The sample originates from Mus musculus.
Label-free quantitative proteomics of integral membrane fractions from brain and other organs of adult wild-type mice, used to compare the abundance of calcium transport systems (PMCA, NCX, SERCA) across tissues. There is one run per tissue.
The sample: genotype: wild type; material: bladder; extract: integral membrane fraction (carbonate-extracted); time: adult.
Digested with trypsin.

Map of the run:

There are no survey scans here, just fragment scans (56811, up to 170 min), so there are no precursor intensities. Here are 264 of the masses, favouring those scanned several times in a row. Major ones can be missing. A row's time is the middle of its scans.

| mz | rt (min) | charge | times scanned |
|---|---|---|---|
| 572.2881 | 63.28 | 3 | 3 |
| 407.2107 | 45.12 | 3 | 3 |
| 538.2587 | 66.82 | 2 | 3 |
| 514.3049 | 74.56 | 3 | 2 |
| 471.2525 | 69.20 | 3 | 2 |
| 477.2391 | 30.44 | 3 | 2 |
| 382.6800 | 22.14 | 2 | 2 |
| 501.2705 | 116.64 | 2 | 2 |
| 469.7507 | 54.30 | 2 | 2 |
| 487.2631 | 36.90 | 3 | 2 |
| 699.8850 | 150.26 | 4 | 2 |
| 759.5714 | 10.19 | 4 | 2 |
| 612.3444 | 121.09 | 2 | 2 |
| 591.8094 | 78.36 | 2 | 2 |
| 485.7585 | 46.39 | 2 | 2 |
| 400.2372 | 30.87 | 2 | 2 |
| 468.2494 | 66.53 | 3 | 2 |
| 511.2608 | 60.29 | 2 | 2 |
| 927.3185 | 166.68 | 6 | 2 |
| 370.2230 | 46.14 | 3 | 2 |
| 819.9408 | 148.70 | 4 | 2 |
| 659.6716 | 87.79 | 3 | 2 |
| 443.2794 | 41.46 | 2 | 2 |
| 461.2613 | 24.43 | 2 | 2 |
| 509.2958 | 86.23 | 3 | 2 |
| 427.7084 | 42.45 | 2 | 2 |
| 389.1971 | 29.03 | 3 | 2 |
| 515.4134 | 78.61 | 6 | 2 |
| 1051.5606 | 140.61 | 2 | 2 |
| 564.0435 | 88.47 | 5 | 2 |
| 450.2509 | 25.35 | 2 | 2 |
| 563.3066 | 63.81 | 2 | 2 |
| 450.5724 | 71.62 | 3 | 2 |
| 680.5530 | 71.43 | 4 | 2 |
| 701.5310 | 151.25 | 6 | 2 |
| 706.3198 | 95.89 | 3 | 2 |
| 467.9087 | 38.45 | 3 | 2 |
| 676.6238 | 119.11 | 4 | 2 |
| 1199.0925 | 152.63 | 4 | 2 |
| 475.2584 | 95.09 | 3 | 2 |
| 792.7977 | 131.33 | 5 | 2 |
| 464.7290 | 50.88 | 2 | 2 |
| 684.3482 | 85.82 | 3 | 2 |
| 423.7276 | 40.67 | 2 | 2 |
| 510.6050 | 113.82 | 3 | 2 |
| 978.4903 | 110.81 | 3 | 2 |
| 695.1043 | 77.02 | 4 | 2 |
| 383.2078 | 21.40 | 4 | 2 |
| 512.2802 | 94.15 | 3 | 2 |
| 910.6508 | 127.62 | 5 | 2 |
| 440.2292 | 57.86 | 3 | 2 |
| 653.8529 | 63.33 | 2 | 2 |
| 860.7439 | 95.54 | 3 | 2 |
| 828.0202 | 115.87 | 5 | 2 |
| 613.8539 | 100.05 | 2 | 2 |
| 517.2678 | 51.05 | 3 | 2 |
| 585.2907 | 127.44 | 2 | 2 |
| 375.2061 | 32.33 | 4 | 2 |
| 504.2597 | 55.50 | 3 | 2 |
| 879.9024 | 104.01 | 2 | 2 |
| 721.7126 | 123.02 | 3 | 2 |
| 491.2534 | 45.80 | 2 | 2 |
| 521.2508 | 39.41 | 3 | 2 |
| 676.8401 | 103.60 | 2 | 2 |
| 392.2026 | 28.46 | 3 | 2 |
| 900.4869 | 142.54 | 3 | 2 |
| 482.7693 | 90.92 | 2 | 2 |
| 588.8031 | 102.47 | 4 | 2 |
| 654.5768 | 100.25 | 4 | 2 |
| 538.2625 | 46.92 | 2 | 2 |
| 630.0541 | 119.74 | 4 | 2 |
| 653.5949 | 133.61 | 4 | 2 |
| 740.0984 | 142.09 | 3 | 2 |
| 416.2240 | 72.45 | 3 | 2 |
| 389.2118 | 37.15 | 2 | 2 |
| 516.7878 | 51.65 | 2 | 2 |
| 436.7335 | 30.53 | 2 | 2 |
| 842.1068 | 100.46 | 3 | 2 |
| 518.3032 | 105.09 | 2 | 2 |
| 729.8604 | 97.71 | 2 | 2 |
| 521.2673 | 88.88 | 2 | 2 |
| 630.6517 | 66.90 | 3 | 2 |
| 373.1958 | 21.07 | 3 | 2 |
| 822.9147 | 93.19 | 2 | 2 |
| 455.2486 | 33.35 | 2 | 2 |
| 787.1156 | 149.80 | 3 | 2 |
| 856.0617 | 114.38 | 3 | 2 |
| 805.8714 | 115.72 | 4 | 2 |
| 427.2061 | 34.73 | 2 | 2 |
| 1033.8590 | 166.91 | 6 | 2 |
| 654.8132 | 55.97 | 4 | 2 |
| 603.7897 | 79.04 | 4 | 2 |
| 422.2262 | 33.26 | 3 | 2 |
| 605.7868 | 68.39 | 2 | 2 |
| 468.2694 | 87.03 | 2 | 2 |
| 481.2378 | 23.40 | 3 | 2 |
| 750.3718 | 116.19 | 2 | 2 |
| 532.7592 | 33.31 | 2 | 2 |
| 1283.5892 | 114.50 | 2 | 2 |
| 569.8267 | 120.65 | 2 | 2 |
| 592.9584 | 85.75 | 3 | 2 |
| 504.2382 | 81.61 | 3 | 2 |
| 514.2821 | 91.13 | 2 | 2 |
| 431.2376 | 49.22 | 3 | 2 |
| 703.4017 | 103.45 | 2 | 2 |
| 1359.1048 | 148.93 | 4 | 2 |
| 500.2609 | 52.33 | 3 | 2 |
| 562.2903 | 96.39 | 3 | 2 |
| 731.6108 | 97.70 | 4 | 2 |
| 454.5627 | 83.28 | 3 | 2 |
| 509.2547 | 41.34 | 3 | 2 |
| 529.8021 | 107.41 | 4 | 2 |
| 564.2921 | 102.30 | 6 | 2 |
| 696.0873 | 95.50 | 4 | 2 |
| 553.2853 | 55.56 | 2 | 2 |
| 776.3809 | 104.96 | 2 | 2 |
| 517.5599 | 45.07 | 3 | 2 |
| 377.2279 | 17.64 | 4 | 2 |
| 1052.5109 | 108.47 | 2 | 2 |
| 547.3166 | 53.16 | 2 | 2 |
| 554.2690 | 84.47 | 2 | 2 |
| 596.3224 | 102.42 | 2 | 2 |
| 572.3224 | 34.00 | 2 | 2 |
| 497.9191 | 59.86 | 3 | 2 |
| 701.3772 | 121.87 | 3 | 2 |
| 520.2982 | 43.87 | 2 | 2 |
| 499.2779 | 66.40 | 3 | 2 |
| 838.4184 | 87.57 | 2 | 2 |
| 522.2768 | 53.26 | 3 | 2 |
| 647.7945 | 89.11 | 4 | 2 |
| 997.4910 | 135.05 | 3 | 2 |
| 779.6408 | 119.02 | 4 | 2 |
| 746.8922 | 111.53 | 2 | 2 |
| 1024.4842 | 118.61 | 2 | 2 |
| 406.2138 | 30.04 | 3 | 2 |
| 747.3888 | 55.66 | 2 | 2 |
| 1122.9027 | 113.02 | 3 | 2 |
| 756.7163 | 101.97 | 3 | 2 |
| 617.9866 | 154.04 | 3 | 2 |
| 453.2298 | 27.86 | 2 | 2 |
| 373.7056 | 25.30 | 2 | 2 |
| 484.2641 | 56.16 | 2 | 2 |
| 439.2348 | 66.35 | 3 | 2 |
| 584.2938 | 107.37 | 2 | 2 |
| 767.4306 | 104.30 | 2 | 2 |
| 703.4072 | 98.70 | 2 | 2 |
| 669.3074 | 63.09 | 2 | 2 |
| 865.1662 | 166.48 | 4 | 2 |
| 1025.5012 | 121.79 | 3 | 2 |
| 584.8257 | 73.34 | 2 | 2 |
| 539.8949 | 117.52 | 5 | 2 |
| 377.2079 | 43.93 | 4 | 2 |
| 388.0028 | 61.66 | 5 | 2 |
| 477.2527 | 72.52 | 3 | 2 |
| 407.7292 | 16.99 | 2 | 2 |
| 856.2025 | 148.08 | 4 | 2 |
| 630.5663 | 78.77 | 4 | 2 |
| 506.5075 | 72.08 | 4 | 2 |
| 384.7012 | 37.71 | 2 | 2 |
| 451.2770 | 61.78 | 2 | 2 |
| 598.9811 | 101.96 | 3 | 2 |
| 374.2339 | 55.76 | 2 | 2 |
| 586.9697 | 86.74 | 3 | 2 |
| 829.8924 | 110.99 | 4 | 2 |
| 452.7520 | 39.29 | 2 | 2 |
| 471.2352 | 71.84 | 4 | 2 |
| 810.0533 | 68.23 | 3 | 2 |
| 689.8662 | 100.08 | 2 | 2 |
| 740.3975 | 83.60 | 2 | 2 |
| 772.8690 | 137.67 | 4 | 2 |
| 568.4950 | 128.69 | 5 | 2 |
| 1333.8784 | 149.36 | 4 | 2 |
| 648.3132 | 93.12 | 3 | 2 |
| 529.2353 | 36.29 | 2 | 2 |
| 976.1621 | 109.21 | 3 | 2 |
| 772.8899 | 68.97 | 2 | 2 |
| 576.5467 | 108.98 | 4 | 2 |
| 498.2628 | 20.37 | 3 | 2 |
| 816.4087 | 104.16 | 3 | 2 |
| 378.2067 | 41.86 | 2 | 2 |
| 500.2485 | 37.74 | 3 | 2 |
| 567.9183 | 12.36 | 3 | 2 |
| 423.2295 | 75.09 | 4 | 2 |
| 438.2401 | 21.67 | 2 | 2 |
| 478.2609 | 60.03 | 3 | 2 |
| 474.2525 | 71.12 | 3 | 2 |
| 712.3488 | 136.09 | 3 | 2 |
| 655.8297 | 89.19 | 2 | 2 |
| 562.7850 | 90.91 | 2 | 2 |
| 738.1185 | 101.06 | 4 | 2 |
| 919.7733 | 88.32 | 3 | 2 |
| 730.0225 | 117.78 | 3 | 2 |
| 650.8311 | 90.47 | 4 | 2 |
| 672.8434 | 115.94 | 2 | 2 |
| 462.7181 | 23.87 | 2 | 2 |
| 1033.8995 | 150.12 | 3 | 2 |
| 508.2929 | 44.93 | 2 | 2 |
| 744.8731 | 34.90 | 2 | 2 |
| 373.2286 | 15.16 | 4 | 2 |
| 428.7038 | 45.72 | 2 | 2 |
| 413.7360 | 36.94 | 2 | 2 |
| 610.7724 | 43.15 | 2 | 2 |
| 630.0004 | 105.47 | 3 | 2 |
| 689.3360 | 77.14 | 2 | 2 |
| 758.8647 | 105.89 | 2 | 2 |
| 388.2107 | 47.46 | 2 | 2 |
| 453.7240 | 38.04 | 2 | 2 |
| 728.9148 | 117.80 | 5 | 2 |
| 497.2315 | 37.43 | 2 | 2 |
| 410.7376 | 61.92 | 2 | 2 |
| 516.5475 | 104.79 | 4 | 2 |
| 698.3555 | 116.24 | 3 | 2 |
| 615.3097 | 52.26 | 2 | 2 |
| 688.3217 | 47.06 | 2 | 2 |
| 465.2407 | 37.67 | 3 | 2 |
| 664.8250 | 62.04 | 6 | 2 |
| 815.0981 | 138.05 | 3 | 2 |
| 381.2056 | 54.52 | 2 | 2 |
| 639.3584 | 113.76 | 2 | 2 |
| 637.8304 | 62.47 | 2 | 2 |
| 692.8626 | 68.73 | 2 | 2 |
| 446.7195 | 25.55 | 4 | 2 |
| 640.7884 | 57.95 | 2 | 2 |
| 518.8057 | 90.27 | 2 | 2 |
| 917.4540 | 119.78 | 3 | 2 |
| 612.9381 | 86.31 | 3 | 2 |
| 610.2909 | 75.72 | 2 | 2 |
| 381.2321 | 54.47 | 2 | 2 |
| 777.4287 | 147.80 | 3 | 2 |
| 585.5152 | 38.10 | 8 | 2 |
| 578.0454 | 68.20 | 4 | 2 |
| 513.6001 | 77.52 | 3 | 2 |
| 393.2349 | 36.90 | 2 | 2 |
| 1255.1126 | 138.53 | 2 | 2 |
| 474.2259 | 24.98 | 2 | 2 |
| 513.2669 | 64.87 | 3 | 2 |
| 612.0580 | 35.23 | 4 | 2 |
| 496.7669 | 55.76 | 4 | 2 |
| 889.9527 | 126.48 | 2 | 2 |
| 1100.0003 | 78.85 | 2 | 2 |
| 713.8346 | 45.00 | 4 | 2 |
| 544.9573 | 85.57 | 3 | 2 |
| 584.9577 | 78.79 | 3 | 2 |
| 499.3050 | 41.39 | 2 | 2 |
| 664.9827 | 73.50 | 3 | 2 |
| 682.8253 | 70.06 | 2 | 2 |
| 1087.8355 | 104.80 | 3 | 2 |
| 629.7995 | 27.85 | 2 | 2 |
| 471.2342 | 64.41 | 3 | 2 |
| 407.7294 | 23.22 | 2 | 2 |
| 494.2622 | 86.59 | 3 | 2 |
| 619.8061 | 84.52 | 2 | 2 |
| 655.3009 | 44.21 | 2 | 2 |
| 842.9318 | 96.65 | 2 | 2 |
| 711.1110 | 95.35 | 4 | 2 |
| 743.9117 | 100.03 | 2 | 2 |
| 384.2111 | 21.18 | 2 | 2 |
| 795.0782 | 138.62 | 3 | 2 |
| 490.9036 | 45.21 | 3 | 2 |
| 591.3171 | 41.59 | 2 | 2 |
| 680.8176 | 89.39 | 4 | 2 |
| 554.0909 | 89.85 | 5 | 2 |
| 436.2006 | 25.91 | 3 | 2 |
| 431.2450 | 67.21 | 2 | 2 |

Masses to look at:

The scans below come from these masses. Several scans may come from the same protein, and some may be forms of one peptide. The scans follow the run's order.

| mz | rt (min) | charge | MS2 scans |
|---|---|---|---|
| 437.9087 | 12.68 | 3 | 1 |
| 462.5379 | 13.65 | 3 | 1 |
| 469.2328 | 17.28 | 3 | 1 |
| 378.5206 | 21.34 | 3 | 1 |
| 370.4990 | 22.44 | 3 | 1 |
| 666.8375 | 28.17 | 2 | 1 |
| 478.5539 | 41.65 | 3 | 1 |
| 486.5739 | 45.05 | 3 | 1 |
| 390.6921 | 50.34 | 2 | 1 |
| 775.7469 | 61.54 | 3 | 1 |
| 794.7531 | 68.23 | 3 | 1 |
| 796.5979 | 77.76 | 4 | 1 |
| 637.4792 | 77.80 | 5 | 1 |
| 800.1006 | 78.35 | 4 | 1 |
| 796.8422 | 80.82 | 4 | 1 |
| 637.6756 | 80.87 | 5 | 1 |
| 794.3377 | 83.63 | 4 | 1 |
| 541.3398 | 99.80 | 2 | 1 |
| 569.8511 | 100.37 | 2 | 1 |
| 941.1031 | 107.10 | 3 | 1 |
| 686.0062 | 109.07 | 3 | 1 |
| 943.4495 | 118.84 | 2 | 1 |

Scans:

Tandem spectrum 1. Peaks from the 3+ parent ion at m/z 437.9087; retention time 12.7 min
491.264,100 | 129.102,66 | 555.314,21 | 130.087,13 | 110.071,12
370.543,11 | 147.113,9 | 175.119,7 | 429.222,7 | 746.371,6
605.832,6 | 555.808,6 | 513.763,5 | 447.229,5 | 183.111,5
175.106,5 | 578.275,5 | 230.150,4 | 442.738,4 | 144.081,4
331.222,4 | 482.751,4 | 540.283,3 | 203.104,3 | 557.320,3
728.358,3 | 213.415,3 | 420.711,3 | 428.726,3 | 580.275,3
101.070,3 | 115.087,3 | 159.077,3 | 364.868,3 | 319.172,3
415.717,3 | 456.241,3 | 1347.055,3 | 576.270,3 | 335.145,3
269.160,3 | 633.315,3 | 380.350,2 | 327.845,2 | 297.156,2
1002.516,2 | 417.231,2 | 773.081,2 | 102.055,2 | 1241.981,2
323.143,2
ID: TTKPQAQPERR
Confidence in the match: 99%
Source protein: Ferrochelatase, mitochondrial (Fech, P22315)
Peaks accounted for:
- y1, 175.119
- y2, 331.222
- y4, 557.320
- y7²⁺, 442.738
- y8²⁺, 491.264
- y8³⁺, 327.845
- y9²⁺, 555.314
- y9³⁺, 370.543
- y10²⁺, 605.832
- b2, 203.104
- y4-NH3, 540.283
- y8-NH3²⁺, 482.751
- a2, 175.106
- internal TK, 230.150
- internal PQA, 297.156
- Q immonium, 101.070
- E immonium, 102.055

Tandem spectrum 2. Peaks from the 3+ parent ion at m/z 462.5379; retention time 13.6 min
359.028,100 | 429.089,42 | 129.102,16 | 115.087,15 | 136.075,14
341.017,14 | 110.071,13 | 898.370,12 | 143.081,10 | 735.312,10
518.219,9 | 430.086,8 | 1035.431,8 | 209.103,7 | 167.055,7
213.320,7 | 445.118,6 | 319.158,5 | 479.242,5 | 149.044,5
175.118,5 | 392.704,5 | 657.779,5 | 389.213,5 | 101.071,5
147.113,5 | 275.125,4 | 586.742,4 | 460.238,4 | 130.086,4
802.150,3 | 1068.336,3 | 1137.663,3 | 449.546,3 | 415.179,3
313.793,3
ID: AAAHHYGAQC(cam)D(cam)K
Confidence in the match: 90%
Source protein: NADH dehydrogenase [ubiquinone] 1 alpha subcomplex subunit 8 (Ndufa8, Q9DCJ5)
Peaks accounted for:
- y1, 147.113
- y2, 319.158
- y6, 735.312
- y7, 898.370
- y8, 1035.431
- y8²⁺, 518.219
- y9²⁺, 586.742
- y10³⁺, 415.179
- y11²⁺, 657.779
- b2, 143.081
- y1-H2O, 129.102
- y1-NH3, 130.086
- a2, 115.087
- Q immonium, 101.071
- H immonium, 110.071
- Y immonium, 136.075

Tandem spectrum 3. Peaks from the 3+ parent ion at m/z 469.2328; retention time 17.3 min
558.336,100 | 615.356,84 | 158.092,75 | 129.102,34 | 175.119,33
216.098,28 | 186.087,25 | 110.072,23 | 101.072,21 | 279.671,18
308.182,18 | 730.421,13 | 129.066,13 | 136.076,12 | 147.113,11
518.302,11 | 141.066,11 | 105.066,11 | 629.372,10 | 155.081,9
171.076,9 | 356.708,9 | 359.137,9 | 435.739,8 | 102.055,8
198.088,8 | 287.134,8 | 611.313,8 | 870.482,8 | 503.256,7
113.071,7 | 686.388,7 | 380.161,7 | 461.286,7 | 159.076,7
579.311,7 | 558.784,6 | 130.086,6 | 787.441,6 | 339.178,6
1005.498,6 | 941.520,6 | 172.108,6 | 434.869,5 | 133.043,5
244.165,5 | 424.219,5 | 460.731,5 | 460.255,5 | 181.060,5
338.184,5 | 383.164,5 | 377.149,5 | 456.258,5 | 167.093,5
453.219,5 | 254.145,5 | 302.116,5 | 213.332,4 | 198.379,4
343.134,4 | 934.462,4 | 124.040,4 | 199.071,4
ID: unknown

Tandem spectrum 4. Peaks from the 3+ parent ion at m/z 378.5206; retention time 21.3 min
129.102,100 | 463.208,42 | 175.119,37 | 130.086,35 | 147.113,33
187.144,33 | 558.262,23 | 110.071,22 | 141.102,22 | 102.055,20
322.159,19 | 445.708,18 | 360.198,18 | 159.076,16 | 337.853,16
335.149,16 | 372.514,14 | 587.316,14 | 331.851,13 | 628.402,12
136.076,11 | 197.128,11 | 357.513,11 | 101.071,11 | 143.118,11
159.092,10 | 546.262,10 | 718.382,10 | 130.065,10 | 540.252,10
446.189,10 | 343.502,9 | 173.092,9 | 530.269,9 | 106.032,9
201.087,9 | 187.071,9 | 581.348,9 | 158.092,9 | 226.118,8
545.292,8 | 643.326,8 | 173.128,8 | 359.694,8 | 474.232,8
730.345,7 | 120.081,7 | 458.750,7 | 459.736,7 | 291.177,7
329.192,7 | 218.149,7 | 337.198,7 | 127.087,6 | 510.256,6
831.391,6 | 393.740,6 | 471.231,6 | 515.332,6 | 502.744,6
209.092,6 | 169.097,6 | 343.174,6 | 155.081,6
ID: GREQSLQC(cam)R
Confidence in the match: 99%
Source protein: Urokinase plasminogen activator surface receptor (Plaur, P35456)
Peaks accounted for:
- y1, 175.119
- y2, 335.149
- y3, 463.208
- b3, 343.174
- b4, 471.231
- b5, 558.262
- y1-NH3, 158.092
- b5-H2O, 540.252
- a5, 530.269
- precursor-H2O³⁺, 372.514
- Q immonium, 101.071
- E immonium, 102.055

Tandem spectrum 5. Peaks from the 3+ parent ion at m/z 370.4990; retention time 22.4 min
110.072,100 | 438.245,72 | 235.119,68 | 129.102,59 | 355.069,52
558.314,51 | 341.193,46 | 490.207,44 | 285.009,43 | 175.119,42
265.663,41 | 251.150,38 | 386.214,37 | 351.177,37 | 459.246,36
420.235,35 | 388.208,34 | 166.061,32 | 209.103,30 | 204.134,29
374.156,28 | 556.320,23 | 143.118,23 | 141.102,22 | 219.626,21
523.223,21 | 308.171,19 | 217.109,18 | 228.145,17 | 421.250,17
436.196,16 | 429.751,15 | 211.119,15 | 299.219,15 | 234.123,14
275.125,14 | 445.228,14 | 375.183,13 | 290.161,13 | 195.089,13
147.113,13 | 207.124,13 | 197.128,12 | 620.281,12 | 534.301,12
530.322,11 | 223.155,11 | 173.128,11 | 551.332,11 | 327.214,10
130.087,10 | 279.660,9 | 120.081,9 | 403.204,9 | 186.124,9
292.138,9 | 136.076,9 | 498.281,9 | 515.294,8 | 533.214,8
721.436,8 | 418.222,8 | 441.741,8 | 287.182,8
ID: RSMDPSC(cam)TR
Confidence in the match: 90%
Source protein: Myeloid-associated differentiation marker (Myadm, O35682)
Peaks accounted for:
- y1, 175.119
- y3, 436.196
- y4, 523.223
- y5, 620.281
- b3, 375.183
- b4, 490.207

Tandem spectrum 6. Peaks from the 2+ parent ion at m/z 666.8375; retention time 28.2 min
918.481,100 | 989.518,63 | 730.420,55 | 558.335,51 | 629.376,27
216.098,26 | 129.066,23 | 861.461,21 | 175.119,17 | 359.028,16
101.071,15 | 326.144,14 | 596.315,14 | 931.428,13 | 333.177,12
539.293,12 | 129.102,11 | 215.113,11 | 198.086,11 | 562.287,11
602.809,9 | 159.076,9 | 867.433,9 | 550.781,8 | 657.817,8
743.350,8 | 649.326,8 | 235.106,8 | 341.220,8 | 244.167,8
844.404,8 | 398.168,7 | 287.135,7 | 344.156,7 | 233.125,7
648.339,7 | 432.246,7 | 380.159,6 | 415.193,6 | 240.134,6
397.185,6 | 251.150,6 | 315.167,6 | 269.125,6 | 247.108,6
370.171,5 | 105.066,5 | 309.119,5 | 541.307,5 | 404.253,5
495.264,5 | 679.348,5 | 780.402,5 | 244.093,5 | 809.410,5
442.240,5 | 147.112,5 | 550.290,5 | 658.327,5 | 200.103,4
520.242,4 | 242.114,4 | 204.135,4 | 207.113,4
ID: GASQAGMTAPGTKR
Confidence in the match: 99%
Source protein: Calponin-1 (Cnn1, Q08091)
Peaks accounted for:
- y1, 175.119
- y5, 558.335
- y6, 629.376
- y7, 730.420
- y8, 861.461
- y9, 918.481
- y10, 989.518
- y10²⁺, 495.264
- y12²⁺, 602.809
- b2, 129.066
- b3, 216.098
- b4, 344.156
- b5, 415.193
- y5-NH3, 541.307
- y11-H2O²⁺, 550.290
- y11-NH3²⁺, 550.781
- b3-H2O, 198.086
- b4-H2O, 326.144
- b5-H2O, 397.185
- b5-NH3, 398.168
- a2, 101.071
- precursor-NH3²⁺, 658.327
- internal AS, 159.076
- internal QA, 200.103
- internal ASQ-H2O, 269.125
- internal ASQ, 287.135

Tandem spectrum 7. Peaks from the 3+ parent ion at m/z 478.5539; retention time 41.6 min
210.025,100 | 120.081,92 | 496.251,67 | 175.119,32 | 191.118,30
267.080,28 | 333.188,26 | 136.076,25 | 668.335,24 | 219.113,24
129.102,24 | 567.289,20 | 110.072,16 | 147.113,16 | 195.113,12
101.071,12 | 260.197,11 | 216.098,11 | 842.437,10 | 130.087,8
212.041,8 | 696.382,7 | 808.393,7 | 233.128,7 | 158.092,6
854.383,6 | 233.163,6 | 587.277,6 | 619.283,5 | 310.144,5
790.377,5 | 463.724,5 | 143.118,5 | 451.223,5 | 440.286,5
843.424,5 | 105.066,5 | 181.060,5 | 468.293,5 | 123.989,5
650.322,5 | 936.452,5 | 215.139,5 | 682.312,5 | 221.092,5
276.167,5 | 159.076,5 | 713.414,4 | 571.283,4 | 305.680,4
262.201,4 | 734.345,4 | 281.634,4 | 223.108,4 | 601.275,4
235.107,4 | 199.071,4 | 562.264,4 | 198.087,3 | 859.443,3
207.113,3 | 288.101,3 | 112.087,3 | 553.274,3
ID: FASQQGM(ox)TAYGTR
Confidence in the match: 99%
Source protein: Calponin-1 (Cnn1, Q08091)
Peaks accounted for:
- y1, 175.119
- y2, 276.167
- y3, 333.188
- y4, 496.251
- y5, 567.289
- y6, 668.335
- b2, 219.113
- b5, 562.264
- b6, 619.283
- y1-NH3, 158.092
- y6-H2O, 650.322
- y8-CH4SO, 808.393
- y8-H2O, 854.383
- y9-CH4SO, 936.452
- b6-H2O, 601.275
- a2, 191.118
- internal AS, 159.076
- internal SQ-H2O, 198.087
- internal AY-CO, 207.113
- internal SQ, 216.098
- internal YG, 221.092
- internal AY, 235.107
- Q immonium, 101.071
- R-NH3 immonium, 112.087
- F immonium, 120.081
- Y immonium, 136.076

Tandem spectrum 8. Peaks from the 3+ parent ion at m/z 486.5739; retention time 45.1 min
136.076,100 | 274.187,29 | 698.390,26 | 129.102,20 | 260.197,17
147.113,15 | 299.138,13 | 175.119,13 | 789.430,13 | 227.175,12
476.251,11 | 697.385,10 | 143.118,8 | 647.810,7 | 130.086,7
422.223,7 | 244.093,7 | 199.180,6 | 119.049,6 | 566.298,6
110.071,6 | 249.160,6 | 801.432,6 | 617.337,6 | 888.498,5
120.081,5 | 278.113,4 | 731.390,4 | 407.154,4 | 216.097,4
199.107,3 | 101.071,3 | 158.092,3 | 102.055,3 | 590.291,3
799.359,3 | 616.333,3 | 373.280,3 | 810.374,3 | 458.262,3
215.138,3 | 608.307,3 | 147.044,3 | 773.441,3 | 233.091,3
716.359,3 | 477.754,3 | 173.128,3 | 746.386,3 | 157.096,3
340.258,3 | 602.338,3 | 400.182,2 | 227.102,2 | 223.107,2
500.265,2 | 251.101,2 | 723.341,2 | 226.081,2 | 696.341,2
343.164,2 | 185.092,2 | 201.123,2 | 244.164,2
ID: YYNEVGQKPTMK
Confidence in the match: 90%
Source protein: Ferrochelatase, mitochondrial (Fech, P22315)
Peaks accounted for:
- y1, 147.113
- y4, 476.251
- y7, 789.430
- y8, 888.498
- y10²⁺, 566.298
- y1-H2O, 129.102
- y1-NH3, 130.086
- y9-H2O²⁺, 500.265
- a2, 299.138
- internal NEV, 343.164
- internal NEVG, 400.182
- internal YNE, 407.154
- Q immonium, 101.071
- E immonium, 102.055
- Y immonium, 136.076

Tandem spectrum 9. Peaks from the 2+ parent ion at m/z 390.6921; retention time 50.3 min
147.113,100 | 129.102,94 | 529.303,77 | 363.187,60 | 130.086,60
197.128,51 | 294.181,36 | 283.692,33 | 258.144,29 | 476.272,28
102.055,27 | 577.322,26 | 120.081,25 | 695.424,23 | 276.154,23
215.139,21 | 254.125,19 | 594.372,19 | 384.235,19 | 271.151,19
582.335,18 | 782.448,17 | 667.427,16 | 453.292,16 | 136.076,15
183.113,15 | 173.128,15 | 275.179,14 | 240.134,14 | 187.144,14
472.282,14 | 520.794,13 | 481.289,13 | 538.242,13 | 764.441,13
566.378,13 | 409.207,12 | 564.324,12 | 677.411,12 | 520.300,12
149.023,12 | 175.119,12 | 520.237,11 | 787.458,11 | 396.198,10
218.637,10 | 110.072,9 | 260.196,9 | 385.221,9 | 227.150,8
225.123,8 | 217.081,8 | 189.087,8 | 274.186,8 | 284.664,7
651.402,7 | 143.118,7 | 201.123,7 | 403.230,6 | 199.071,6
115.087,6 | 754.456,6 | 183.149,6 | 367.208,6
ID: not identified
Seems to contain ions of: LNRPLTLSEK (3+, m/z 390.90): y1 147.113, y2 276.154, y3 363.187, b3 384.235, y4 476.272, b4 481.289, y5 577.322, b5 594.372, b6 695.424, y7 787.458

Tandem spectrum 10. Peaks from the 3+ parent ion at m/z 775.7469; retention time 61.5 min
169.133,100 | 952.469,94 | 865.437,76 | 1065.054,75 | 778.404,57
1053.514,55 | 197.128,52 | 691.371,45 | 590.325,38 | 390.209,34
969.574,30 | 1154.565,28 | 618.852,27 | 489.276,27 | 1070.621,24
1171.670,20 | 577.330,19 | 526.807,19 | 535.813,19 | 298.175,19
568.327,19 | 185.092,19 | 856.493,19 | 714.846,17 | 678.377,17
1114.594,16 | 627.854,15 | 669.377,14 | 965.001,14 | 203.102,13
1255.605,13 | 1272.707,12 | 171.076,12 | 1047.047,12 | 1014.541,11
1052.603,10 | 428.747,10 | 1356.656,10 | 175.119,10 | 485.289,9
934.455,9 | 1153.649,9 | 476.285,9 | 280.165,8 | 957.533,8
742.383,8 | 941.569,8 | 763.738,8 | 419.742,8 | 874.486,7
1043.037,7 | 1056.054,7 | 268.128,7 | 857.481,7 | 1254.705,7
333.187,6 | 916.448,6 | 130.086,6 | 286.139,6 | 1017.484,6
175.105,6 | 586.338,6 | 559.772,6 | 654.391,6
ID: PVTVTRTTITTTTSSSTTVGSAR
Confidence in the match: 99%
Source protein: Myeloid-associated differentiation marker (Myadm, O35682)
Peaks accounted for:
- y1, 175.119
- y3, 333.187
- y4, 390.209
- y5, 489.276
- y6, 590.325
- y7, 691.371
- y8, 778.404
- y9, 865.437
- y10, 952.469
- y11, 1053.514
- y12, 1154.565
- y13, 1255.605
- y14, 1356.656
- y19²⁺, 965.001
- y21²⁺, 1065.054
- y22²⁺, 1114.594
- b2, 197.128
- b3, 298.175
- b6, 654.391
- b8, 856.493
- b8²⁺, 428.747
- b9, 969.574
- b9²⁺, 485.289
- b10, 1070.621
- b10²⁺, 535.813
- b11, 1171.670
- b11²⁺, 586.338
- b12, 1272.707
- y10-H2O, 934.455
- y21-H2O²⁺, 1056.054
- b3-H2O, 280.165
- b8-H2O²⁺, 419.742
- b9-H2O²⁺, 476.285
- b10-H2O, 1052.603
- b10-H2O²⁺, 526.807
- b11-H2O, 1153.649
- b11-H2O²⁺, 577.330
- b12-H2O, 1254.705
- b12-H2O²⁺, 627.854
- b13-H2O²⁺, 678.377
- a2, 169.133
- internal TT-H2O, 185.092
- internal TT, 203.102

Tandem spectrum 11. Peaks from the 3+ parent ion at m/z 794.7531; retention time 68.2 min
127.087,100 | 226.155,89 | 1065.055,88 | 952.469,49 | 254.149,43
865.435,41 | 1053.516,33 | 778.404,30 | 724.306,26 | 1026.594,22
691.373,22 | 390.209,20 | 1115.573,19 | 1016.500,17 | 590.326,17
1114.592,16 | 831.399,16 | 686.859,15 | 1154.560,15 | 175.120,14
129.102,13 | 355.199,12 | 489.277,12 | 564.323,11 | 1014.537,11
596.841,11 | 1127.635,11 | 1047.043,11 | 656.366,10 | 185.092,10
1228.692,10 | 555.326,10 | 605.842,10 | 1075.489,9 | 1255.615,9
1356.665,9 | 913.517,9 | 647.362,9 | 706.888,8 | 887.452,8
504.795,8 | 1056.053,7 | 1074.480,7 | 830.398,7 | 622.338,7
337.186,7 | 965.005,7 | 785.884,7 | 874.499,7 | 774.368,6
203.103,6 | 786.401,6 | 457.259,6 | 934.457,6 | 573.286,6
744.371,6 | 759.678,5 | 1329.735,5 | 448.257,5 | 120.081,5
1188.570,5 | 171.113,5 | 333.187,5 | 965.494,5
Relative to scan 10, the neutral mass is about 57.02 Da heavier. The peaks in common include scan 10's y10, y11, y12, y13, y14, y19²⁺, y21²⁺ and y22²⁺. Shifted by that mass, divided by the ion's charge: that scan's b2 to 254.149, b3 to 355.199, b8 to 913.517, b8²⁺ to 457.259, b9 to 1026.594.
ID: (cam)-PVTVTRTTITTTTSSSTTVGSAR
Confidence in the match: 85%
Competing matches: anything else [15%]
Source protein: Myeloid-associated differentiation marker (Myadm, O35682)
Peaks accounted for:
- y1, 175.120
- y3, 333.187
- y4, 390.209
- y5, 489.277
- y6, 590.326
- y7, 691.373
- y8, 778.404
- y9, 865.435
- y10, 952.469
- y11, 1053.516
- y12, 1154.560
- y13, 1255.615
- y14, 1356.665
- y19²⁺, 965.005
- y20²⁺, 1014.537
- y21²⁺, 1065.055
- y22²⁺, 1114.592
- b2, 254.149
- b3, 355.199
- b8, 913.517
- b8²⁺, 457.259
- b9, 1026.594
- b10, 1127.635
- b10²⁺, 564.323
- b11, 1228.692
- b12, 1329.735
- y10-H2O, 934.457
- y21-H2O²⁺, 1056.053
- b3-H2O, 337.186
- b8-H2O²⁺, 448.257
- b9-H2O²⁺, 504.795
- b10-H2O²⁺, 555.326
- b11-H2O²⁺, 605.842
- b12-H2O²⁺, 656.366
- b13-H2O²⁺, 706.888
- a1, 127.087
- a2, 226.155
- internal TT-H2O, 185.092
- internal TT, 203.103

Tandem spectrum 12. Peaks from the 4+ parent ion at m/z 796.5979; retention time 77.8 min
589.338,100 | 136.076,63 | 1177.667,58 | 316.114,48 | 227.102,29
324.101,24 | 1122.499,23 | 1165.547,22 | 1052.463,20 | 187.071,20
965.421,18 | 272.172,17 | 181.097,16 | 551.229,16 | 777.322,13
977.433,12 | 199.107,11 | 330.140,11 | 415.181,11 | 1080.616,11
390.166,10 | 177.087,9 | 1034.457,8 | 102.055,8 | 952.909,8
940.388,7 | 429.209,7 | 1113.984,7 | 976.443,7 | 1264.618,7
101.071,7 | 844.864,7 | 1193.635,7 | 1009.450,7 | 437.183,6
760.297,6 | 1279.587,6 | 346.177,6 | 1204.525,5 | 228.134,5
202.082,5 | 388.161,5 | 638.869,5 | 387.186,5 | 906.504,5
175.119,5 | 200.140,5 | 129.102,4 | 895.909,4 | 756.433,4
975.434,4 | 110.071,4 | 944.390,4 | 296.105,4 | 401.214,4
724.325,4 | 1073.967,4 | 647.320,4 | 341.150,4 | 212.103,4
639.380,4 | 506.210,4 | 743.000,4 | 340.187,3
ID: YC(cam)LNPEYPELSEPTHNHHPHNYYNSA
Confidence in the match: 90%
Source protein: Calponin-1 (Cnn1, Q08091)
Peaks accounted for:
- y2, 177.087
- y8, 965.421
- y14²⁺, 844.864
- y16²⁺, 952.909
- y17²⁺, 1009.450
- y18²⁺, 1073.967
- y19²⁺, 1122.499
- b2, 324.101
- b3, 437.183
- b4, 551.229
- b6, 777.322
- b7, 940.388
- b10, 1279.587
- y16-NH3²⁺, 944.390
- y19-NH3²⁺, 1113.984
- b6-NH3, 760.297
- a2, 296.105
- internal PEL, 340.187
- internal PEY, 390.166
- internal SEPT, 415.181
- internal PTHNHH, 724.325
- E immonium, 102.055
- H immonium, 110.071
- Y immonium, 136.076
Apparently also in the isolation window: SNQVLSGNEEDFVR (2+, m/z 797.38): y1 175.119, b2 202.082, b3 330.140, b4 429.209, y9 1052.463, y10 1165.547, y11 1264.618

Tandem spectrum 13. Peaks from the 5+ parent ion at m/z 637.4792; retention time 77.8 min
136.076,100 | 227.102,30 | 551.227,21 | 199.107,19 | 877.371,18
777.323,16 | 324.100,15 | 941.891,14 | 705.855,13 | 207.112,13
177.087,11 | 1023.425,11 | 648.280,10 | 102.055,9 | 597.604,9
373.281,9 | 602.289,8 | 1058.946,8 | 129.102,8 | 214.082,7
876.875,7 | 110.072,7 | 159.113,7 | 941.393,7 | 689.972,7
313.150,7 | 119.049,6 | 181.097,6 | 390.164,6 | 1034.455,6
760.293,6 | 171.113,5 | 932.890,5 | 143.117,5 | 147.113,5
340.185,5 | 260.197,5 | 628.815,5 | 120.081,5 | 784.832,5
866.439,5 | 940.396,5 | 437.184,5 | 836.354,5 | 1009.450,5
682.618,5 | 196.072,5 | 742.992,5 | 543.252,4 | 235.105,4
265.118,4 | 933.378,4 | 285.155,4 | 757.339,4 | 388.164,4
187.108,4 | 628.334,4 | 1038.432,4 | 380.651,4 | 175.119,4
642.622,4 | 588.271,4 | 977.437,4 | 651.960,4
Same neutral mass as scan 12, in a different charge state and at about the same time. Shared peaks include scan 12's b2, b3, b4, b6, y2 and y17²⁺.
ID: YC(cam)LNPEYPELSEPTHNHHPHNYYNSA
Confidence in the match: 90%
Source protein: Calponin-1 (Cnn1, Q08091)
Peaks accounted for:
- y2, 177.087
- y17²⁺, 1009.450
- b2, 324.100
- b3, 437.184
- b4, 551.227
- b5, 648.280
- b6, 777.323
- y14-NH3²⁺, 836.354
- b6-NH3, 760.293
- internal PEL, 340.185
- internal C(cam)LN, 388.164
- internal PEY, 390.164
- E immonium, 102.055
- H immonium, 110.072
- Y immonium, 136.076

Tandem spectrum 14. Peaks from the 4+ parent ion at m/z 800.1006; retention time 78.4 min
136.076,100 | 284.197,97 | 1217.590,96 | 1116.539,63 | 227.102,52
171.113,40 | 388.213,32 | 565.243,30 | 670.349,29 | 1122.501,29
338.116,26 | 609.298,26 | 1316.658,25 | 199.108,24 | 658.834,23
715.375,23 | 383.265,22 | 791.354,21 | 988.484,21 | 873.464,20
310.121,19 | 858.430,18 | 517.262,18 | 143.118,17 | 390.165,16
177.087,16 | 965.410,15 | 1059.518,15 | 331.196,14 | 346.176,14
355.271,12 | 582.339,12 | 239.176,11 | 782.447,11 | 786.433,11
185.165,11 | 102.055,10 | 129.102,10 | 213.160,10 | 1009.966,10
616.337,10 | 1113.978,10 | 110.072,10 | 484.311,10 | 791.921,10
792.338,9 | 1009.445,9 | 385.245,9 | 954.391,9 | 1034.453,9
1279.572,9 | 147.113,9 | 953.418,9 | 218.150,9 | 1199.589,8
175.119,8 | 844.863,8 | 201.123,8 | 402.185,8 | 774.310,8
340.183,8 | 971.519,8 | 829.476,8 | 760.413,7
ID: YC(pam)LNPEYPELSEPTHNHHPHNYYNSA
Confidence in the match: 40%
Competing matches: anything else [60%]
Source protein: Calponin-1 (Cnn1, Q08091), if the peptide is right
Peaks accounted for:
- y2, 177.087
- y8, 965.410
- y14²⁺, 844.863
- y17²⁺, 1009.445
- y19²⁺, 1122.501
- b2, 338.116
- b4, 565.243
- y19-NH3²⁺, 1113.978
- b6-NH3, 774.310
- a2, 310.121
- internal PEY, 390.165
- E immonium, 102.055
- H immonium, 110.072
- Y immonium, 136.076

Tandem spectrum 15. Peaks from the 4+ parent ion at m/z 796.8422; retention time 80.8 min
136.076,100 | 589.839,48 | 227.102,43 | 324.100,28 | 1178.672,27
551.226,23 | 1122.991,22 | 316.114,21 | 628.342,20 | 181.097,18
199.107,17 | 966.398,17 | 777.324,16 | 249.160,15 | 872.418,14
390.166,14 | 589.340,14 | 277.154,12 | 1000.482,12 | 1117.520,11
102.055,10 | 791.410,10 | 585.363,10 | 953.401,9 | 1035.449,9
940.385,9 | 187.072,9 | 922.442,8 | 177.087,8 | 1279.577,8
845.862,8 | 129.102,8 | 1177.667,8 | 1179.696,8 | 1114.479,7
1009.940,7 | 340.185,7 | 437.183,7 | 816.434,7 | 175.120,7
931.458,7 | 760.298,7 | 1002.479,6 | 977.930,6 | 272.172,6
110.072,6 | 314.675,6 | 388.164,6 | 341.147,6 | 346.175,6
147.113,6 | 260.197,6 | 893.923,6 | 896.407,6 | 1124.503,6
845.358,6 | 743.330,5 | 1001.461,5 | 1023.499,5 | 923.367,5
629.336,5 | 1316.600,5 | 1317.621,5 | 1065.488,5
ID: YC(cam)LNPEYPELSEPTHNHHPHNYYN(deam)SA
Confidence in the match: 45%
Competing matches: YC(cam)LNPEYPELSEPTHNHHPHN(deam)YYNSA [40%]; anything else [15%]
The site of the modification is ambiguous.
Source protein: Calponin-1 (Cnn1, Q08091)
Fragments explained for the leading candidate:
- y2, 177.087
- y8, 966.398
- y14²⁺, 845.358
- y16²⁺, 953.401
- y17²⁺, 1009.940
- y19²⁺, 1122.991
- b2, 324.100
- b3, 437.183
- b4, 551.226
- b6, 777.324
- b7, 940.385
- b10, 1279.577
- y19-NH3²⁺, 1114.479
- b6-NH3, 760.298
- b7-NH3, 923.367
- internal PEL, 340.185
- internal NPE, 341.147
- internal C(cam)LN, 388.164
- internal PEY, 390.166
- E immonium, 102.055
- H immonium, 110.072
- Y immonium, 136.076
- y14²⁺+i, 845.862

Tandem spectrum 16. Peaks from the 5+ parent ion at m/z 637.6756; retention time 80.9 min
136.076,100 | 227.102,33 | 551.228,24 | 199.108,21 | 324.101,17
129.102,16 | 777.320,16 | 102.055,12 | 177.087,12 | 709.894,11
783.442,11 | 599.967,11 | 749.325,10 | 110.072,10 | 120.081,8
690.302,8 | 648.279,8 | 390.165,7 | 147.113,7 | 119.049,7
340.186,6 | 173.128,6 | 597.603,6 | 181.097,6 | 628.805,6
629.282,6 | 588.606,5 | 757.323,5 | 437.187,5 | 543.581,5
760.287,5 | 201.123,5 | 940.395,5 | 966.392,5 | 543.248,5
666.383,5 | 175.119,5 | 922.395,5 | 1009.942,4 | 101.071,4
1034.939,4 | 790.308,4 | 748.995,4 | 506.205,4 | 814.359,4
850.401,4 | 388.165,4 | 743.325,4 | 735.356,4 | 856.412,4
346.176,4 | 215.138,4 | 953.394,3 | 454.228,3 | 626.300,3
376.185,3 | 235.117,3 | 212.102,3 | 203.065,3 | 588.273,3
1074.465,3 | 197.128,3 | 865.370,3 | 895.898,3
ID: YC(cam)LNPEYPELSEPTHNHHPHNYYN(deam)SA
Confidence in the match: 45%
Competing matches: YC(cam)LNPEYPELSEPTHNHHPHN(deam)YYNSA [40%]; anything else [15%]
The site of the modification is ambiguous.
Source protein: Calponin-1 (Cnn1, Q08091)
Fragments explained for the leading candidate:
- y2, 177.087
- y8, 966.392
- y16²⁺, 953.394
- y17²⁺, 1009.942
- y18²⁺, 1074.465
- y19³⁺, 748.995
- b2, 324.101
- b3, 437.187
- b4, 551.228
- b5, 648.279
- b6, 777.320
- b7, 940.395
- b6-NH3, 760.287
- a6, 749.325
- internal LS-CO, 173.128
- internal PT-H2O, 181.097
- internal PT, 199.108
- internal LS, 201.123
- internal N(deam)S, 203.065
- internal NP, 212.102
- internal PE, 227.102
- internal HP, 235.117
- internal PEL, 340.186
- internal C(cam)LN, 388.165
- internal PEY, 390.165
- internal LNPE, 454.228
- E immonium, 102.055
- H immonium, 110.072
- Y immonium, 136.076

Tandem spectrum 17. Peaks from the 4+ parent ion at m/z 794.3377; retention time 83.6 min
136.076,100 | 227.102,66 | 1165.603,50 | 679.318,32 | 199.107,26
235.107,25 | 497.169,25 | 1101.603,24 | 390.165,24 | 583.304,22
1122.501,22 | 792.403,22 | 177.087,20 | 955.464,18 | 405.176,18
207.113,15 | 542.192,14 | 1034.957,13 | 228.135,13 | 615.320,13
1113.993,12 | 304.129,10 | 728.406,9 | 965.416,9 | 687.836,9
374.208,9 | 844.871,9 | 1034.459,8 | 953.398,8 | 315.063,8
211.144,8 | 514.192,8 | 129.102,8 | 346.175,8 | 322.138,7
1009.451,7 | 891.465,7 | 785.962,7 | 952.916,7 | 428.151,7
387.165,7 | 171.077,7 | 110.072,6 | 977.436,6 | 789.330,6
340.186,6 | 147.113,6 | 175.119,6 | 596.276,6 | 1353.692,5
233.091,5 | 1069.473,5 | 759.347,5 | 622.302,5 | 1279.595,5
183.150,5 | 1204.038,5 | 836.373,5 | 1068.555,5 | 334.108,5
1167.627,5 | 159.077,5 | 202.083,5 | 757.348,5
ID: YC(triox)LNPEYPELSEPTHNHHPHNYYNSA
Confidence in the match: 40%
Competing matches: anything else [60%]
Source protein: Calponin-1 (Cnn1, Q08091), if the peptide is right
Peaks accounted for:
- y2, 177.087
- y8, 965.416
- y14²⁺, 844.871
- y16²⁺, 952.916
- y17²⁺, 1009.451
- y19²⁺, 1122.501
- y20²⁺, 1204.038
- b2, 315.063
- b3, 428.151
- b4, 542.192
- y2-H2O, 159.077
- y19-NH3²⁺, 1113.993
- internal PEL, 340.186
- internal PEY, 390.165
- internal PHNYYN, 789.330
- H immonium, 110.072
- Y immonium, 136.076

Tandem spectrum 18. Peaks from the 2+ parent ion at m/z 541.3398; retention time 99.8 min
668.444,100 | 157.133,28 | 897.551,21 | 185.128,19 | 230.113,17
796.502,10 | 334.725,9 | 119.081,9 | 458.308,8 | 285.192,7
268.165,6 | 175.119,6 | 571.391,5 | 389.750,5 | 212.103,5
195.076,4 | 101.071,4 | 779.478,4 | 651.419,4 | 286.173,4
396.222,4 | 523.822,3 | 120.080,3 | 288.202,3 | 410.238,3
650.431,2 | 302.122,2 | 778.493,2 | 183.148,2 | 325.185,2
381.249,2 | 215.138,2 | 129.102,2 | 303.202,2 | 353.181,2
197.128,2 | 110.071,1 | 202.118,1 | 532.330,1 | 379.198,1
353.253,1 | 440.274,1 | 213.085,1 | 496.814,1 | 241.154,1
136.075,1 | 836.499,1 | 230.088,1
ID: ALTQPLGLLR
Confidence in the match: 99%
Source protein: Myeloid-associated differentiation marker (Myadm, O35682)
Peaks accounted for:
- y1, 175.119
- y2, 288.202
- y4, 458.308
- y5, 571.391
- y6, 668.444
- y6²⁺, 334.725
- y7, 796.502
- y8, 897.551
- b2, 185.128
- b3, 286.173
- y6-NH3, 651.419
- y7-NH3, 779.478
- y8-H2O²⁺, 440.274
- y9-H2O²⁺, 496.814
- b3-H2O, 268.165
- b4-H2O, 396.222
- a2, 157.133
- precursor-H2O²⁺, 532.330
- internal LT-H2O, 197.128
- internal TQ-CO, 202.118
- internal TQ-H2O, 212.103
- internal LT, 215.138
- internal TQ, 230.113
- internal PLGL, 381.249
- Q immonium, 101.071

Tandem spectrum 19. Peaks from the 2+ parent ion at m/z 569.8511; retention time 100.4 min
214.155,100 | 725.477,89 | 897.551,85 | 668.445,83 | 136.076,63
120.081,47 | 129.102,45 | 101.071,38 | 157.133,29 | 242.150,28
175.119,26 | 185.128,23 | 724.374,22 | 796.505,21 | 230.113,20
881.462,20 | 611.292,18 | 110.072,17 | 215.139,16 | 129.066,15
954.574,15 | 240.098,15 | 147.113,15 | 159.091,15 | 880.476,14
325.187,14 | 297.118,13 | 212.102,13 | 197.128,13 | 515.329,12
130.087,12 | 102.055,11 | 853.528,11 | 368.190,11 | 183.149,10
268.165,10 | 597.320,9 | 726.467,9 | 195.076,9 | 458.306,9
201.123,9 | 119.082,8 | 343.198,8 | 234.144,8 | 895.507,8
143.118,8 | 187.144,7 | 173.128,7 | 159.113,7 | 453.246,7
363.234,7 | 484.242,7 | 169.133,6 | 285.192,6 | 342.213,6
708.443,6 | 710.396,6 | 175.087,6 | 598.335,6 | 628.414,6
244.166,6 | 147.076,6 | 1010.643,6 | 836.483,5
Against scan 18, this peptide measures about 57.02 Da heavier. Recurring here: that scan's y1, y4, y6, y7 and y8. Moved by the same mass: that scan's b2 to 242.150, b3 to 343.198.
ID: (cam)-ALTQPLGLLR
Confidence in the match: 70%
Competing matches: anything else [30%]
Source protein: Myeloid-associated differentiation marker (Myadm, O35682), if the peptide is right
Peaks accounted for:
- y1, 175.119
- y4, 458.306
- y6, 668.445
- y7, 796.505
- y8, 897.551
- y9, 1010.643
- b1, 129.066
- b2, 242.150
- b3, 343.198
- b3-H2O, 325.187
- b4-H2O, 453.246
- a1, 101.071
- a2, 214.155
- internal PLG, 268.165

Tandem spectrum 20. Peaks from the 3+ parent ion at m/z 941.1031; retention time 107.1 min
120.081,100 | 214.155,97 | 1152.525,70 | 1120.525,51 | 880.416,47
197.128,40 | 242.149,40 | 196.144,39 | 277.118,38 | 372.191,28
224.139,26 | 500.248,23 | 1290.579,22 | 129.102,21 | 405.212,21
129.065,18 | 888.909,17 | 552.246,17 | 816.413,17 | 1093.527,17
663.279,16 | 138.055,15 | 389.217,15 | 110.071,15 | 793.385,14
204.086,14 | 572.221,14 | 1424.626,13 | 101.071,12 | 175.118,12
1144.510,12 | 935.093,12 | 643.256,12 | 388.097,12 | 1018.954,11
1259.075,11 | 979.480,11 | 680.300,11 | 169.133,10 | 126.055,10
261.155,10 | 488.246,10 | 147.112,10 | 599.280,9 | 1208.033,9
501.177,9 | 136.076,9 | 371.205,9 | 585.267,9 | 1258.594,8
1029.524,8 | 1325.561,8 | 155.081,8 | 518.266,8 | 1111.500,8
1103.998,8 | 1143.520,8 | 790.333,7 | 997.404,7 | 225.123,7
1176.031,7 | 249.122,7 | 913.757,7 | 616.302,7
ID: QIFEPGLGMEHC(cam)DTLNVSLQM(ox)GSNK
Confidence in the match: 99%
Source protein: Calponin-1 (Cnn1, Q08091)
Peaks accounted for:
- y1, 147.112
- y2, 261.155
- y4, 405.212
- y5, 552.246
- y6, 680.300
- y7, 793.385
- y8, 880.416
- y9, 979.480
- y10, 1093.527
- y18²⁺, 1018.954
- y20²⁺, 1103.998
- y21²⁺, 1152.525
- y23²⁺, 1290.579
- b2, 242.149
- b3, 389.217
- b4, 518.266
- y1-H2O, 129.102
- y5-CH4SO, 488.246
- y6-CH4SO, 616.302
- y6-NH3, 663.279
- y8-CH4SO, 816.413
- y10-CH4SO, 1029.524
- y21-CH4SO²⁺, 1120.525
- y21-H2O²⁺, 1143.520
- y22-H2O²⁺, 1208.033
- b2-H2O, 224.139
- b2-NH3, 225.123
- b3-H2O, 371.205
- b3-NH3, 372.191
- b4-H2O, 500.248
- a1, 101.071
- a2, 214.155
- precursor-H2O³⁺, 935.093
- internal PG, 155.081
- internal FE-CO, 249.122
- internal FE, 277.118
- internal PGLGME, 585.267
- H immonium, 110.071
- F immonium, 120.081

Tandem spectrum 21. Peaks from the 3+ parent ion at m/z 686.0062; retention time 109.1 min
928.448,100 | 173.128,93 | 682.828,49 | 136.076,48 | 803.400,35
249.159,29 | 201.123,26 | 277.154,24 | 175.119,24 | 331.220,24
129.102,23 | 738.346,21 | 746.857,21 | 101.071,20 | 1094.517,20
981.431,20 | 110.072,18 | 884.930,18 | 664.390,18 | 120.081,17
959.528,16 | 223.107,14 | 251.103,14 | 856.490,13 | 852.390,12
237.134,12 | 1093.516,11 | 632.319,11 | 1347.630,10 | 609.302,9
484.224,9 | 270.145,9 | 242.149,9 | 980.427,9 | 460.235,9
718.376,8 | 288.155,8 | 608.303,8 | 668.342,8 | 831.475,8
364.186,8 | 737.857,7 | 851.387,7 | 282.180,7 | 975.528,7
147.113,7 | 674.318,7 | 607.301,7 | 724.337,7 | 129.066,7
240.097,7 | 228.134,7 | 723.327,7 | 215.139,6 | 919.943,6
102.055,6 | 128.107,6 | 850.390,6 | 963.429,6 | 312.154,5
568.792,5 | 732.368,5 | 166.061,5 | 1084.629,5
ID: SISYIQPNTVC(pam)FWDRR
Confidence in the match: 65%
Competing matches: anything else [35%]
Source protein: Myeloid-associated differentiation marker (Myadm, O35682), if the peptide is right
Peaks accounted for:
- y1, 175.119
- y2, 331.220
- y4, 632.319
- y10²⁺, 682.828
- y11²⁺, 746.857
- y12²⁺, 803.400
- y13²⁺, 884.930
- y14²⁺, 928.448
- b2, 201.123
- b3, 288.155
- y10-NH3, 1347.630
- y10-NH3²⁺, 674.318
- y11-H2O²⁺, 737.857
- y11-NH3²⁺, 738.346
- y14-NH3²⁺, 919.943
- b3-H2O, 270.145
- a2, 173.128
- internal SY-CO, 223.107
- internal IQ, 242.149
- internal YI-CO, 249.159
- internal SY, 251.103
- internal YI, 277.154
- internal ISY, 364.186
- Q immonium, 101.071
- F immonium, 120.081
- Y immonium, 136.076

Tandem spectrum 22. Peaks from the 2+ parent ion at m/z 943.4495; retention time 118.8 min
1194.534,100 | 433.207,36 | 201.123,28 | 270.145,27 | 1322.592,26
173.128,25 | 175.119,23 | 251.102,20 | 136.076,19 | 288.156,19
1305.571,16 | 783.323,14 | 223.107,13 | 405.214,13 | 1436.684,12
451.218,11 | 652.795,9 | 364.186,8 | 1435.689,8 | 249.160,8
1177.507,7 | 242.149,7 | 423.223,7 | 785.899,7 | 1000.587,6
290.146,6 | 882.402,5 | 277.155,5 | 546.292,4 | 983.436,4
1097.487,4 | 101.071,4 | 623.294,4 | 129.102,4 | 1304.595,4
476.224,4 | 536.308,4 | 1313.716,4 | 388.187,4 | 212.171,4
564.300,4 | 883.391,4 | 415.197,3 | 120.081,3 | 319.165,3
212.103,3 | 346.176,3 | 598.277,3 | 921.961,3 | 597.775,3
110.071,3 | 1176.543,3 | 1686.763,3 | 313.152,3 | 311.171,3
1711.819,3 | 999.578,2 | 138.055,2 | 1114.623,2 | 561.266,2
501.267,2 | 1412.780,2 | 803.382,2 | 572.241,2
ID: SISYIQPNTVC(cam)FWDR
Confidence in the match: 99%
Source protein: Myeloid-associated differentiation marker (Myadm, O35682)
Peaks accounted for:
- y1, 175.119
- y2, 290.146
- y3, 476.224
- y4, 623.294
- y5, 783.323
- y7, 983.436
- y8, 1097.487
- y9, 1194.534
- y9²⁺, 597.775
- y10, 1322.592
- y11, 1435.689
- b2, 201.123
- b3, 288.156
- b4, 451.218
- b5, 564.300
- y9-NH3, 1177.507
- y10-NH3, 1305.571
- y10-H2O²⁺, 652.795
- b3-H2O, 270.145
- b4-H2O, 433.207
- b5-H2O, 546.292
- a2, 173.128
- a4, 423.223
- a5, 536.308
- internal PN, 212.103
- internal SY-CO, 223.107
- internal IQ, 242.149
- internal YI-CO, 249.160
- internal SY, 251.102
- internal YI, 277.155
- internal PNT, 313.152
- internal ISY-H2O, 346.176
- internal ISY, 364.186
- internal YIQ, 405.214
- Q immonium, 101.071
- F immonium, 120.081
- Y immonium, 136.076
- y9²⁺+i, 598.277
- y11+i, 1436.684

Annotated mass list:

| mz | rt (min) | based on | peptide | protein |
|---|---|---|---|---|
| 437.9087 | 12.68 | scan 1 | TTKPQAQPERR | Fech |
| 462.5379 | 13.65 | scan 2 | AAAHHYGAQC(cam)D(cam)K | Ndufa8 |
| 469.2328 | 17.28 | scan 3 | unknown | - |
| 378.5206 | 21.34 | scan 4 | GREQSLQC(cam)R | Plaur |
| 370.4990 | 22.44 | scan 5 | RSMDPSC(cam)TR | Myadm |
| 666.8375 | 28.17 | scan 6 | GASQAGMTAPGTKR | Cnn1 |
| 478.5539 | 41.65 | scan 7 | FASQQGM(ox)TAYGTR | Cnn1 |
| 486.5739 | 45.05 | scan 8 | YYNEVGQKPTMK | Fech |
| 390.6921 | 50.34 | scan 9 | unknown | - |
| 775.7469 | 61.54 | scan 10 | PVTVTRTTITTTTSSSTTVGSAR | Myadm |
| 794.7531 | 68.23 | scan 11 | (cam)-PVTVTRTTITTTTSSSTTVGSAR | Myadm |
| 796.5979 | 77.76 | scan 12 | YC(cam)LNPEYPELSEPTHNHHPHNYYNSA | Cnn1 |
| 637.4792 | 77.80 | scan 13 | YC(cam)LNPEYPELSEPTHNHHPHNYYNSA | Cnn1 |
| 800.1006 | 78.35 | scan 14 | YC(pam)LNPEYPELSEPTHNHHPHNYYNSA (only a guess) | Cnn1, if the peptide is right |
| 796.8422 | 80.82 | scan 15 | YC(cam)LNPEYPELSEPTHNHHPHNYYN(deam)SA (site uncertain) | Cnn1 |
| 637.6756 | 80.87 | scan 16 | YC(cam)LNPEYPELSEPTHNHHPHNYYN(deam)SA (site uncertain) | Cnn1 |
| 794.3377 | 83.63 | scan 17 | YC(triox)LNPEYPELSEPTHNHHPHNYYNSA (only a guess) | Cnn1, if the peptide is right |
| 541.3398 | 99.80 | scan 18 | ALTQPLGLLR | Myadm |
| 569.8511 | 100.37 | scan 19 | (cam)-ALTQPLGLLR (uncertain) | Myadm, if the peptide is right |
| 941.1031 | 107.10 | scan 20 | QIFEPGLGMEHC(cam)DTLNVSLQM(ox)GSNK | Cnn1 |
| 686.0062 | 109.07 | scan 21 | SISYIQPNTVC(pam)FWDRR (uncertain) | Myadm, if the peptide is right |
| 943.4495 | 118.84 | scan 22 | SISYIQPNTVC(cam)FWDR | Myadm |

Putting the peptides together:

- Scans 1 and 8: 2 peptides of Ferrochelatase, mitochondrial (Fech, P22315). These scans cover residues 54-64 and 208-219 of its 422 residues.
- Scans 5, 10, 11, 18 and 22: 4 peptides of Myeloid-associated differentiation marker (Myadm, O35682). These scans cover residues 2-34 and 267-290 of its 320 residues. Scans 19 and 21 may belong here too.
- Scans 6, 7, 12, 13, 15, 16 and 20: 4 peptides of Calponin-1 (Cnn1, Q08091). These scans cover residues 173-185, 213-251 and 272-297 of its 297 residues. Scans 14 and 17 may belong here too.